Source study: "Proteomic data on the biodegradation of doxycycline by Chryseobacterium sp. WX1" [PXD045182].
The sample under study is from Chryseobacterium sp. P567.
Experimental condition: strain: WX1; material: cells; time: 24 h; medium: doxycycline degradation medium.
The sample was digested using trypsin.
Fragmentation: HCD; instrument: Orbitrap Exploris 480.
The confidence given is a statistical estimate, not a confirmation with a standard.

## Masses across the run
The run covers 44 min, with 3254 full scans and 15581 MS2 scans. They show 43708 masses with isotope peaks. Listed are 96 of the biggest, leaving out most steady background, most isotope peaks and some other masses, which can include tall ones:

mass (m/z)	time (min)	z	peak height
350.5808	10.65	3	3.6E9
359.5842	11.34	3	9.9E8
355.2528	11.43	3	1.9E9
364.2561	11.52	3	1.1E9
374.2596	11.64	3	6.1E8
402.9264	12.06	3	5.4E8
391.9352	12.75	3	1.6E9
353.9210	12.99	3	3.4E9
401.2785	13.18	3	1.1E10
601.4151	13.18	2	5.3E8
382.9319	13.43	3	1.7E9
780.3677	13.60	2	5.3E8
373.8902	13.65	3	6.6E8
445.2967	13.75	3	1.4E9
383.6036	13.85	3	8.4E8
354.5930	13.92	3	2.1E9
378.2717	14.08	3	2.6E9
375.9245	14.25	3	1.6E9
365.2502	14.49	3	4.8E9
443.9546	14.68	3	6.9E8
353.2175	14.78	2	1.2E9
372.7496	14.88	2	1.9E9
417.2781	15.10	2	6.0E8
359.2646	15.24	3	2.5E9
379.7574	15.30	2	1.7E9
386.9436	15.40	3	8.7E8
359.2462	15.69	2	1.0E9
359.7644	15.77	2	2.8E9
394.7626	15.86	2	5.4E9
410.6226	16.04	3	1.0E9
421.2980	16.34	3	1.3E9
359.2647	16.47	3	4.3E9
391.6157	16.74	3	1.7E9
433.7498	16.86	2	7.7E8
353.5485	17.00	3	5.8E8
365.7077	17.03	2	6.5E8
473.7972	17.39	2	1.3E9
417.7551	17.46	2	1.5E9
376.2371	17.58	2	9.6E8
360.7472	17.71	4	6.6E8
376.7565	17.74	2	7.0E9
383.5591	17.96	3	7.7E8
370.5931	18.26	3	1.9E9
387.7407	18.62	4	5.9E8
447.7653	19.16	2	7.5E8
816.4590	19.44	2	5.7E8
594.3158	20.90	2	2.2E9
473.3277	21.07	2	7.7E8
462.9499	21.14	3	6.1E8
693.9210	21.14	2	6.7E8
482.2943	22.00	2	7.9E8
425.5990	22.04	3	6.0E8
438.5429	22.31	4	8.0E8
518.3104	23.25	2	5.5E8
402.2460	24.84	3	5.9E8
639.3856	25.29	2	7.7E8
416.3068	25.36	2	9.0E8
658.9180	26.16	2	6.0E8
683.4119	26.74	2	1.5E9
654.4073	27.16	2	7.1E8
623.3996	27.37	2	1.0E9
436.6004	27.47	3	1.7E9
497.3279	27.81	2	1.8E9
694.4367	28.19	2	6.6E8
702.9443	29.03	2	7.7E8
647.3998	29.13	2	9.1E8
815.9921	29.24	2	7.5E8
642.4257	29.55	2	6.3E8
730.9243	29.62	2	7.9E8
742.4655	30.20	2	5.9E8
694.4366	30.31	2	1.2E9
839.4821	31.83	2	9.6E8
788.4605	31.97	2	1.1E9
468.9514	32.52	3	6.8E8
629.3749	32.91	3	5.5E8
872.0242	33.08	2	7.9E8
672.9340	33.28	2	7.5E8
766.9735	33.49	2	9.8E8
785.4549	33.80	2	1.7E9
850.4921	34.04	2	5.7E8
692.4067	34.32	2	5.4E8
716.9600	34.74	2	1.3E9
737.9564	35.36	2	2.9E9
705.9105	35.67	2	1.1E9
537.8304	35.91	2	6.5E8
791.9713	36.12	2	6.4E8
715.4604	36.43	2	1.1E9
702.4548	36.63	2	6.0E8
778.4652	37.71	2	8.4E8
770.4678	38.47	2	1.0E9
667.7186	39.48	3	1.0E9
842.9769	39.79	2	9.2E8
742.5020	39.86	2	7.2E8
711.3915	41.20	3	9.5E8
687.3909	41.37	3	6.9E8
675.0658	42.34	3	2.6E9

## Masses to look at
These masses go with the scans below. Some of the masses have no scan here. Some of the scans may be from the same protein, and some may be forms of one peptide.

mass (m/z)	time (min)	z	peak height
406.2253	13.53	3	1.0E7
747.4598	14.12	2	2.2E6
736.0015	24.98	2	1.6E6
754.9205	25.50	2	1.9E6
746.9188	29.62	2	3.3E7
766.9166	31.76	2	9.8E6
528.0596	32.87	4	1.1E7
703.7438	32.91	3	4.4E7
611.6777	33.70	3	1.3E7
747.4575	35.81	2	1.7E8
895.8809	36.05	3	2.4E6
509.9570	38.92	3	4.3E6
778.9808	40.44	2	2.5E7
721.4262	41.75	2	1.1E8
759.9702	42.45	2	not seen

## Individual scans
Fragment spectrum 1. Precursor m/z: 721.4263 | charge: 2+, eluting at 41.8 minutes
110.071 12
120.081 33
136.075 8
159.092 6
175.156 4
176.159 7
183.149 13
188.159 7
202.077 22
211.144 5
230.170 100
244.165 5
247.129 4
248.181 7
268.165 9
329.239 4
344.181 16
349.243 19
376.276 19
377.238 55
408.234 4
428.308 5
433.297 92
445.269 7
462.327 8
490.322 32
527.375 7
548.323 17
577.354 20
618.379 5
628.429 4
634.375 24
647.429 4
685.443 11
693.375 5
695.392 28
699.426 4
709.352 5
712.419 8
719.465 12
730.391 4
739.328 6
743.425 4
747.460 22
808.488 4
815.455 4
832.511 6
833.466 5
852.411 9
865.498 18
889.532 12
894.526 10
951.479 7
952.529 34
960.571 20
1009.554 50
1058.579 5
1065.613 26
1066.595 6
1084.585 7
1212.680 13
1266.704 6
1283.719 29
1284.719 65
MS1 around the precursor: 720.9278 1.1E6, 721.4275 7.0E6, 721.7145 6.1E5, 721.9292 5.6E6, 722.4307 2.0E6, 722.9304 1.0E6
Identified fragments:
376.276 y1 +K(tmt)
433.297 y2 +G
548.323 y3 +D
695.392 y4 +F
865.498 y6 +GI
952.529 y7 +S
1065.613 y8 +L
377.238 b1 +(tmt)-F
490.322 b2 +L
577.354 b3 +S
634.375 b4 +G
747.460 b5 +I
894.526 b6 +F
1009.554 b7 +D
349.243 a1
462.327 a2
719.465 a5
712.419 prec-H2O 2+
120.081 immonium F
230.170 cleaved tag
Assignment: (tmt)-FLSGIFDGK(tmt)
Match confidence: 99%
Source protein: Chorismate synthase (aroC, A0A411DKH2, Chryseobacterium indologenes)

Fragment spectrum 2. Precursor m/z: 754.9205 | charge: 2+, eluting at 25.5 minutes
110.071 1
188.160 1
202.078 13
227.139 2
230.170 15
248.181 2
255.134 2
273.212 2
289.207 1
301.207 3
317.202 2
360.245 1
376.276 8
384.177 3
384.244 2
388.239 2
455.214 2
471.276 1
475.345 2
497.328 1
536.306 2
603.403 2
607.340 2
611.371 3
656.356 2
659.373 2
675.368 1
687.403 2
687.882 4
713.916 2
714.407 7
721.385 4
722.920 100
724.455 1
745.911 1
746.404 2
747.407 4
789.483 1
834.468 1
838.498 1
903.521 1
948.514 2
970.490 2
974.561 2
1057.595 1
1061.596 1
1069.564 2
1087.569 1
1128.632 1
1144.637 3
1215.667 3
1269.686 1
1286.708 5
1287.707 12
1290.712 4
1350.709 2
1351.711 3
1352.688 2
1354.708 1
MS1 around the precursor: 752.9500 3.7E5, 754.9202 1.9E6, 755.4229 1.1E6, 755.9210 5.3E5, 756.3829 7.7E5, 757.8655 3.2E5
Identified fragments:
376.276 y1 +K(tmt)
536.306 y2 +C(cam)
607.340 y3 +A
721.385 y4 +N
834.468 y5 +I
948.514 y6 +N
1061.596 y7 +L
301.207 b1 +(tmt)-A
675.368 b4 +M(ox)LN
1144.637 y8-CH4SO
384.244 b2-CH4SO
497.328 b3-CH4SO
611.371 b4-CH4SO
724.455 b5-CH4SO
838.498 b6-CH4SO
1069.564 b8-CH4SO
273.212 a1
722.920 prec-CH4SO 2+
745.911 prec-H2O 2+
746.404 prec-NH3 2+
230.170 cleaved tag
Assignment: (tmt)-AM(ox)LNINAC(cam)K(tmt)
Match confidence: 90%
Source protein: Chorismate synthase (aroC, A0A411DKH2, Chryseobacterium indologenes)

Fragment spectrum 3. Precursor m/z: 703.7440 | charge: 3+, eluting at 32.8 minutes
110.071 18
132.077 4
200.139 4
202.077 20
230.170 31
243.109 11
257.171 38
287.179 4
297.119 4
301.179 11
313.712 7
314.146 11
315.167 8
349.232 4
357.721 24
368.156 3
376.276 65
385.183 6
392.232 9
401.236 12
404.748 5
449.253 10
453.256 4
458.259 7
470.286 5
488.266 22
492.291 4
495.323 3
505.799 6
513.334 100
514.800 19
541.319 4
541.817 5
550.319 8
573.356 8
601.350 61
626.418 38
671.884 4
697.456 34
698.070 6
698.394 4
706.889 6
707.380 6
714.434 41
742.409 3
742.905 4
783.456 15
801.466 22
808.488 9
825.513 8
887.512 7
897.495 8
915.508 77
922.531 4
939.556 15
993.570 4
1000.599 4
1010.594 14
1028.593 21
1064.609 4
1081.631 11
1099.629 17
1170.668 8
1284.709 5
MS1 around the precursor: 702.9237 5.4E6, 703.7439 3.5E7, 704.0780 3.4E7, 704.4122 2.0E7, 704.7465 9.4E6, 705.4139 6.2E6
Identified fragments:
376.276 y1 +K(tmt)
513.334 y2 +H
257.171 y2 2+
626.418 y3 +I
313.712 y3 2+
697.456 y4 +A
349.232 y4 2+
825.513 y5 +Q
939.556 y6 +N
470.286 y6 2+
1010.594 y7 +A
505.799 y7 2+
1081.631 y8 +A
541.319 y8 2+
698.394 y11 2+ +SNI
401.236 b2 +(tmt)-GN
488.266 b3 +S
601.350 b4 +I
714.434 b5 +L
801.466 b6 +S
915.508 b7 +N
1028.593 b8 +I
1099.629 b9 +A
1170.668 b10 +A
1284.709 b11 +N
495.323 y2-H2O
808.488 y5-NH3
404.748 y5-NH3 2+
922.531 y6-NH3
993.570 y7-NH3
1064.609 y8-NH3
783.456 b6-H2O
897.495 b7-H2O
573.356 a4
887.512 a7
1000.599 a8
698.070 prec-NH3 3+
243.109 int. NQ
314.146 int. ANQ
315.167 int. NSI
385.183 int. AANQ
110.071 immonium H
230.170 cleaved tag
541.817 y8 2+ M+1
Assignment: (tmt)-GNSILSNIAANQAIHK(tmt)
Match confidence: 99%
Source protein: tRNA N6-adenosine threonylcarbamoyltransferase (tsaD, A0A411DQ16, Chryseobacterium indologenes)

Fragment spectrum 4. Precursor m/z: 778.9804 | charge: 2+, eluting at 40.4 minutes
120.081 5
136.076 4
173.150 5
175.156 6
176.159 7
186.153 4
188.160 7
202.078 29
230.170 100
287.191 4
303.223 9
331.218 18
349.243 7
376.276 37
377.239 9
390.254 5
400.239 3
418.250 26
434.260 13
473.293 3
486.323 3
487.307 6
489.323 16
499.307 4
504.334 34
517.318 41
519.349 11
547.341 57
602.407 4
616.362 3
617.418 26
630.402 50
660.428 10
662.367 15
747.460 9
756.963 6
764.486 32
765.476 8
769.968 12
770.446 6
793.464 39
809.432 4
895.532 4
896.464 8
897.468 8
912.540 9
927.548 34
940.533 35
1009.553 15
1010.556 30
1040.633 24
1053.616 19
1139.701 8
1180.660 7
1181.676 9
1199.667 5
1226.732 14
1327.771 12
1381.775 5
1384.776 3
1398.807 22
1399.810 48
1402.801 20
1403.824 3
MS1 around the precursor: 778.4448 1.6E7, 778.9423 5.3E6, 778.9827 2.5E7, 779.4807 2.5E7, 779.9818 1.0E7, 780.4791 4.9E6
Identified fragments:
376.276 y1 +K(tmt)
504.334 y2 +Q
617.418 y3 +I
764.486 y4 +F
927.548 y5 +Y
1040.633 y6 +L
1139.701 y7 +V
1226.732 y8 +S
331.218 b1 +(tmt)-T
418.250 b2 +S
517.318 b3 +V
630.402 b4 +L
793.464 b5 +Y
940.533 b6 +F
1053.616 b7 +I
1181.676 b8 +Q
486.323 y2-H2O
487.307 y2-NH3
747.460 y4-NH3
400.239 b2-H2O
499.307 b3-H2O
303.223 a1
390.254 a2
489.323 a3
602.407 a4
912.540 a6
769.968 prec-H2O 2+
120.081 immonium F
136.076 immonium Y
230.170 cleaved tag
Assignment: (tmt)-TSVLYFIQK(tmt)
Match confidence: 90%
Source protein: tRNA N6-adenosine threonylcarbamoyltransferase (tsaD, A0A411DQ16, Chryseobacterium indologenes)

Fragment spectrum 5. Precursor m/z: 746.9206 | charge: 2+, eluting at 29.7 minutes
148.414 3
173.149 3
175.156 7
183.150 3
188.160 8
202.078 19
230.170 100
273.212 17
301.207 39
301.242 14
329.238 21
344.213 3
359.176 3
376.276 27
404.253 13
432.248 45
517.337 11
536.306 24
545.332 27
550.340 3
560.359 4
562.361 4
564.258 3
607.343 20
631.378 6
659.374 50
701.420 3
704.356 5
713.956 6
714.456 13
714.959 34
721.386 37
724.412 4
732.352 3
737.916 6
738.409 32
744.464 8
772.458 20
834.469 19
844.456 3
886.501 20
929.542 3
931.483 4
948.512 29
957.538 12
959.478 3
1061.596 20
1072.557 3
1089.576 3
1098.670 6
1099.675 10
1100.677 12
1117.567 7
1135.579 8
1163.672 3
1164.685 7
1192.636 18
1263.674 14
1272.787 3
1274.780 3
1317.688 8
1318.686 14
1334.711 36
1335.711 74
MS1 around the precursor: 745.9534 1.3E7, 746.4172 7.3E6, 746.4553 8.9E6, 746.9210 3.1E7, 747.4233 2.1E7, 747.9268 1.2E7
Compared with scan 2, this peptide measures about 16.00 Da lighter. Recurring here: scan 2's b1, y1, y2, y3, y4, y5, y6 and y7. Shifted by that mass: that scan's b4 to 659.374.
Identified fragments:
376.276 y1 +K(tmt)
536.306 y2 +C(cam)
607.343 y3 +A
721.386 y4 +N
834.469 y5 +I
948.512 y6 +N
1061.596 y7 +L
1192.636 y8 +M
301.207 b1 +(tmt)-A
432.248 b2 +M
545.332 b3 +L
659.374 b4 +N
772.458 b5 +I
886.501 b6 +N
957.538 b7 +A
1117.567 b8 +C(cam)
704.356 y4-NH3
931.483 y6-NH3
273.212 a1
404.253 a2
517.337 a3
631.378 a4
744.464 a5
929.542 a7
1089.576 a8
737.916 prec-H2O 2+
738.409 prec-NH3 2+
359.176 int. MLN
230.170 cleaved tag
Assignment: (tmt)-AMLNINAC(cam)K(tmt)
Match confidence: 99%
Source protein: Chorismate synthase (aroC, A0A411DKH2, Chryseobacterium indologenes)

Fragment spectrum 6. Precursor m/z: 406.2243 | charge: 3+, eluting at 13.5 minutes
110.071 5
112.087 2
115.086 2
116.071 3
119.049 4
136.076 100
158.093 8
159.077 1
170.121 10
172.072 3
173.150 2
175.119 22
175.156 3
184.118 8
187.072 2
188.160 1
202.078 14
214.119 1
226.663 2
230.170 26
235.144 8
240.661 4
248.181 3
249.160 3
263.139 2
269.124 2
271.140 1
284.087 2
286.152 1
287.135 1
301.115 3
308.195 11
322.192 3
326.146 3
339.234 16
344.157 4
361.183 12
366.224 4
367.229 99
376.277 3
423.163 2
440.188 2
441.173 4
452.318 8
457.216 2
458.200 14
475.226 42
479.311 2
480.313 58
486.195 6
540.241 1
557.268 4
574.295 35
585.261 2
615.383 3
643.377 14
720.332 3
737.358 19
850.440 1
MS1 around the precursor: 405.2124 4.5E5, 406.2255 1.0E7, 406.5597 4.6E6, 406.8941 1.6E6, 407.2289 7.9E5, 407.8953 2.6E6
Identified fragments:
175.119 y1 +R
361.183 y3 +GE
475.226 y4 +N
574.295 y5 +V
737.358 y6 +Y
850.440 y7 +I
367.229 b1 +(tmt)-H
184.118 b1 2+
480.313 b2 +I
240.661 b2 2+
643.377 b3 +Y
322.192 b3 2+
158.093 y1-NH3
286.152 y2-H2O
287.135 y2-NH3
344.157 y3-NH3
457.216 y4-H2O
458.200 y4-NH3
557.268 y5-NH3
720.332 y6-NH3
339.234 a1
452.318 a2
615.383 a3
159.077 int. GE-CO
172.072 int. NG
187.072 int. GE
214.119 int. VN
235.144 int. YV-CO
263.139 int. YV
271.140 int. VNG
301.115 int. NGE
110.071 immonium H
112.087 immonium R-NH3
136.076 immonium Y
230.170 cleaved tag
Assignment: (tmt)-HIYVNGER
Match confidence: 60%
Not ruled out: (tmt)-HLYVNGER (35%)
Source protein: Uncharacterized protein (EG352_14085, A0AAD0YTR5, Chryseobacterium indologenes)

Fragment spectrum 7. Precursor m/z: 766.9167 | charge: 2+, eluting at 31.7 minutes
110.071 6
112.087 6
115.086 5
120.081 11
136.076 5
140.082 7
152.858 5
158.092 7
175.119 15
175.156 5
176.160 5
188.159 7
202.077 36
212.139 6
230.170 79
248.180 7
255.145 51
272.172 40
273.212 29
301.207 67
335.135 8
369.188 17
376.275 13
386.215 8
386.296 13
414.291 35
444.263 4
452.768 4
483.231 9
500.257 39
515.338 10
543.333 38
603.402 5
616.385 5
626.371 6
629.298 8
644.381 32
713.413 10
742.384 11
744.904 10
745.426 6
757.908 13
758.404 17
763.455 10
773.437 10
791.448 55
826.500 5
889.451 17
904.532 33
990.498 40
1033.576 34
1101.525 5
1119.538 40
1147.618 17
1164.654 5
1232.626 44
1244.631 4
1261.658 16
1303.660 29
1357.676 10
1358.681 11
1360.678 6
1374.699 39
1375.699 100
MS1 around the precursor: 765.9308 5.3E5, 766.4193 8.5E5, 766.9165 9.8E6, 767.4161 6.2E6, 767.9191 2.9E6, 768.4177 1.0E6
Identified fragments:
175.119 y1 +R
272.172 y2 +P
386.215 y3 +N
500.257 y4 +N
629.298 y5 +E
742.384 y6 +I
889.451 y7 +F
990.498 y8 +T
1119.538 y9 +E
1232.626 y10 +I
301.207 b1 +(tmt)-A
414.291 b2 +I
543.333 b3 +E
644.381 b4 +T
791.448 b5 +F
904.532 b6 +I
1033.576 b7 +E
1147.618 b8 +N
1261.658 b9 +N
158.092 y1-NH3
255.145 y2-NH3
369.188 y3-NH3
483.231 y4-NH3
1101.525 y9-H2O
626.371 b4-H2O
773.437 b5-H2O
1244.631 b9-NH3
273.212 a1
386.296 a2
515.338 a3
616.385 a4
763.455 a5
757.908 prec-H2O 2+
758.404 prec-NH3 2+
112.087 immonium R-NH3
120.081 immonium F
230.170 cleaved tag
Assignment: (tmt)-AIETFIENNPR
Match confidence: 99%
Source protein: Uncharacterized protein (EG352_14085, A0AAD0YTR5, Chryseobacterium indologenes)

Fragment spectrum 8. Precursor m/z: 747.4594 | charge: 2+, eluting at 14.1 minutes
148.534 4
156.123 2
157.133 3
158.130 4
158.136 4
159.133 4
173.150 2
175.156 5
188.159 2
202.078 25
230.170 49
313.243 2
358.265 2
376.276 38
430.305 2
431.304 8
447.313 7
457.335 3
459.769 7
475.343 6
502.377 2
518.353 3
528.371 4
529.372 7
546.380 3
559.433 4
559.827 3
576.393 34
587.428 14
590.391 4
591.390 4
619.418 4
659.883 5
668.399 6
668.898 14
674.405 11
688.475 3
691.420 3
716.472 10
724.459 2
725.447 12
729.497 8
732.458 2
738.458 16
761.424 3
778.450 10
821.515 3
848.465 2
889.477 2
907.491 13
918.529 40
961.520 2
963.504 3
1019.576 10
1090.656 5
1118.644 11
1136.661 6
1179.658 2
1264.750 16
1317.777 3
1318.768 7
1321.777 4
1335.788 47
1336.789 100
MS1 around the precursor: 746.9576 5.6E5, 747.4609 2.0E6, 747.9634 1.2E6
Identified fragments:
376.276 y1 +K(tmt)
475.343 y2 +V
576.393 y3 +T
691.420 y4 +D
778.450 y5 +S
907.491 y6 +E
587.428 b1 +(tmt)-K(tmt)
716.472 b2 +E
918.529 b4 +SD
459.769 b4 2+
1019.576 b5 +T
1118.644 b6 +V
559.827 b6 2+
358.265 y1-H2O
457.335 y2-H2O
761.424 y5-NH3
889.477 y6-H2O
559.433 a1
688.475 a2
1090.656 a6
738.458 prec-H2O 2+
230.170 cleaved tag
Assignment: (tmt)-K(tmt)ESDTVK(tmt)
Match confidence: 99%
Source protein: Chorismate synthase (aroC, A0A411DKH2, Chryseobacterium indologenes)

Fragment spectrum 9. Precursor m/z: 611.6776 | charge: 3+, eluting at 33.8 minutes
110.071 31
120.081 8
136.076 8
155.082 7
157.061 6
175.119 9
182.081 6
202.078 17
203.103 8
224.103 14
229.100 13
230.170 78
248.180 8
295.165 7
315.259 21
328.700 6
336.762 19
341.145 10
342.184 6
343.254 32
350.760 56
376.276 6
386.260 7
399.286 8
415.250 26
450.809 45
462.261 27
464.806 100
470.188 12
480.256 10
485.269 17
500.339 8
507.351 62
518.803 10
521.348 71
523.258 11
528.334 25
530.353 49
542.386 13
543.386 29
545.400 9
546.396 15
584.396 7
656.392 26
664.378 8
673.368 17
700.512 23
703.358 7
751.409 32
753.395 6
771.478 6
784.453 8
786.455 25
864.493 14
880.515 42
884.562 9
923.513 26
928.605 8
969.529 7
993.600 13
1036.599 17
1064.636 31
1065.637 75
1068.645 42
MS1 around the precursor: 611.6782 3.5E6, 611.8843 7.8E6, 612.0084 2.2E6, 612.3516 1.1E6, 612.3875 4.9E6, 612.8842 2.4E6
Identified fragments:
175.119 y1 +R
480.256 y4 +GFT
664.378 y6 +AI
751.409 y7 +S
864.493 y8 +I
415.250 b2 +(tmt)-AN
528.334 b3 +I
656.392 b4 +Q
784.453 b5 +Q
969.529 b7 +NA
500.339 a3
120.081 immonium F
230.170 cleaved tag
Assignment: (tmt)-ANIQQNAISAIGFTR
Match confidence: 90%
Source protein: tRNA N6-adenosine threonylcarbamoyltransferase (tsaD, A0A411DQ16, Chryseobacterium indologenes)

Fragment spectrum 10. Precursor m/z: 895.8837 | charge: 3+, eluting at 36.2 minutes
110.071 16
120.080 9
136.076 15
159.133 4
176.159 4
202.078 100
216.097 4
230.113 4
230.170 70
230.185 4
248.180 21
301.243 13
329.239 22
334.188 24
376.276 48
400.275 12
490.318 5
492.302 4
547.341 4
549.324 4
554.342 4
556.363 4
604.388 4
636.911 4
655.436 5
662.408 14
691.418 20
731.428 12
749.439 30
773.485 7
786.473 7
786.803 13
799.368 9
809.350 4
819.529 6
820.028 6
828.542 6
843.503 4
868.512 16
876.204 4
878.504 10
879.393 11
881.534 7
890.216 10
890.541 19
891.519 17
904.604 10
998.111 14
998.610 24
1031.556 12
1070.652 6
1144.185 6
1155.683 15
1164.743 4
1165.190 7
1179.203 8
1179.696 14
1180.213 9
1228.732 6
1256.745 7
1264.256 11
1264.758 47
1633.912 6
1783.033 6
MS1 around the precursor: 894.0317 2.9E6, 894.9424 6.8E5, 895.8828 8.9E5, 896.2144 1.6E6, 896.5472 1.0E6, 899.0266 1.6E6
Identified fragments:
376.276 y1 +K(tmt)
604.388 y3 +ID
691.418 y4 +S
1031.556 y7 +PQD
891.519 y14 2+
1179.203 y17 2+ +AFK(tmt)
786.473 y17 3+
329.239 b1 +(tmt)-V
400.275 b2 +A
547.341 b3 +F
904.604 b4 +K(tmt)
636.911 b8 2+
998.111 b14 2+
1155.683 b17 2+ +SID
819.529 b11-NH3 2+
301.243 a1
120.080 immonium F
230.170 cleaved tag
786.803 y17 3+ M+1
820.028 b11-NH3 2+ M+1
998.610 b14 2+ M+1
1179.696 y17 2+ M+1
Assignment: (tmt)-VAFK(tmt)PVATILRPQDSIDK(tmt)
Match confidence: 99%
Source protein: Chorismate synthase (aroC, A0A411DKH2, Chryseobacterium indologenes)

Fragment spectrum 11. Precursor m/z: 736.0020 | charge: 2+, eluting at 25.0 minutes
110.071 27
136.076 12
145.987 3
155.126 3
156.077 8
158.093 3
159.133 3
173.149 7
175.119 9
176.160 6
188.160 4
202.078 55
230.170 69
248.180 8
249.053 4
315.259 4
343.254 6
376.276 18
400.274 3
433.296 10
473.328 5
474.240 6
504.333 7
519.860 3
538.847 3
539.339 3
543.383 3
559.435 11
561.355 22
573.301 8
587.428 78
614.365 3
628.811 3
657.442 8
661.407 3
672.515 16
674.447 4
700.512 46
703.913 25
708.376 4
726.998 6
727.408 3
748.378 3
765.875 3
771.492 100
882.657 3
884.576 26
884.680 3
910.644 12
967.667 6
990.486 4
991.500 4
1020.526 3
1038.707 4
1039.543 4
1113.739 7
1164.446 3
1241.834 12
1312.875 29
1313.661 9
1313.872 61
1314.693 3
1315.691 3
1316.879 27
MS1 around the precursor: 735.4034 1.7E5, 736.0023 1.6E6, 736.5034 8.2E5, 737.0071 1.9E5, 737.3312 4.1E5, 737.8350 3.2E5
Identified fragments:
376.276 y1 +K(tmt)
433.296 y2 +G
504.333 y3 +A
561.355 y4 +G
771.492 y6 +PI
884.576 y7 +I
587.428 b1 +(tmt)-K(tmt)
700.512 b2 +I
910.644 b4 +PI
967.667 b5 +G
1038.707 b6 +A
519.860 b6 2+
559.435 a1
672.515 a2
882.657 a4
726.998 prec-H2O 2+
230.170 cleaved tag
Assignment: (tmt)-K(tmt)IPIGAGK(tmt)
Match confidence: 99%
Source protein: Competence protein ComL (EU348_01655, A0A411DHS9, Chryseobacterium indologenes)

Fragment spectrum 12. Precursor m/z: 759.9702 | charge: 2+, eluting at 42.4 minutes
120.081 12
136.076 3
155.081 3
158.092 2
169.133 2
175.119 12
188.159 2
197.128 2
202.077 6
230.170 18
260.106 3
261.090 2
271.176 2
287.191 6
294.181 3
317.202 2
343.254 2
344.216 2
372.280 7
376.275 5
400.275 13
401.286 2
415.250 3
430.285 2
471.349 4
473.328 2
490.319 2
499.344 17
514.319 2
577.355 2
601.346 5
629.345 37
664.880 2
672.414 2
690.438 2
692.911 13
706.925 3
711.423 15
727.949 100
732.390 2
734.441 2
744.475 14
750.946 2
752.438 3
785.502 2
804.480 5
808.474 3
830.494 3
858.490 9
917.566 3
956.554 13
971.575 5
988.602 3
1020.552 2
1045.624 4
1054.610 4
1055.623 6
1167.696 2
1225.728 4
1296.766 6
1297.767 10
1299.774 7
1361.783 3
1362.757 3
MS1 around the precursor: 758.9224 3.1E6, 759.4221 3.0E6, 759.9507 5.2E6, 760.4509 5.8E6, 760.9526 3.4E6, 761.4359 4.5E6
Identified fragments:
376.275 y1 +K(tmt)
490.319 y2 +N
734.441 y4 +LM
317.202 b1 +(tmt)-S
430.285 b2 +I
672.414 b4 +IE
785.502 b5 +I
830.494 y5-NH3
230.170 cleaved tag
Assignment: (tmt)-SIIEILMNK(tmt)
Match confidence: 80%
Source protein: tRNA N6-adenosine threonylcarbamoyltransferase (tsaD, A0A411DQ16, Chryseobacterium indologenes), if the peptide is right

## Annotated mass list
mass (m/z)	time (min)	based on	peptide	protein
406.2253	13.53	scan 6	(tmt)-HIYVNGER (I or L uncertain)	Uncharacterized protein (A0AAD0YTR5)
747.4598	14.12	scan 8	(tmt)-K(tmt)ESDTVK(tmt)	aroC
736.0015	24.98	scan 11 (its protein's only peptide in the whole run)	(tmt)-K(tmt)IPIGAGK(tmt)	Competence protein ComL (A0A411DHS9) (rests on one peptide)
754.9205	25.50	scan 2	(tmt)-AM(ox)LNINAC(cam)K(tmt)	aroC
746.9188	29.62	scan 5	(tmt)-AMLNINAC(cam)K(tmt)	aroC
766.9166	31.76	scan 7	(tmt)-AIETFIENNPR	Uncharacterized protein (A0AAD0YTR5)
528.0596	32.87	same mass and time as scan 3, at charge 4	(tmt)-GNSILSNIAANQAIHK(tmt)	tsaD
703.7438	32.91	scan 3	(tmt)-GNSILSNIAANQAIHK(tmt)	tsaD
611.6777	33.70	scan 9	(tmt)-ANIQQNAISAIGFTR	tsaD
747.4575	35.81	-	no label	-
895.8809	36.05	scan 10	(tmt)-VAFK(tmt)PVATILRPQDSIDK(tmt)	aroC
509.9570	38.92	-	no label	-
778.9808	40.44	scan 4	(tmt)-TSVLYFIQK(tmt)	tsaD
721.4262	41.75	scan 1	(tmt)-FLSGIFDGK(tmt)	aroC
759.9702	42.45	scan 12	(tmt)-SIIEILMNK(tmt) (uncertain)	tsaD, if the peptide is right

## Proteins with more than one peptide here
- Scans 1, 2, 5, 8 and 10: 4 peptides of Chorismate synthase (aroC, A0A411DKH2, Chryseobacterium indologenes). These scans cover residues 59-74, 233-241 and 291-308 of its 356 residues.
- Scans 3, 4 and 9: 3 peptides of tRNA N6-adenosine threonylcarbamoyltransferase (tsaD, A0A411DQ16, Chryseobacterium indologenes). These scans cover residues 23-38, 67-81 and 218-226 of its 338 residues. Scan 12 may belong here too.
- Scans 6 and 7: 2 peptides of Uncharacterized protein (EG352_14085, A0AAD0YTR5, Chryseobacterium indologenes). These scans cover residues 136-143 and 584-594 of its 666 residues.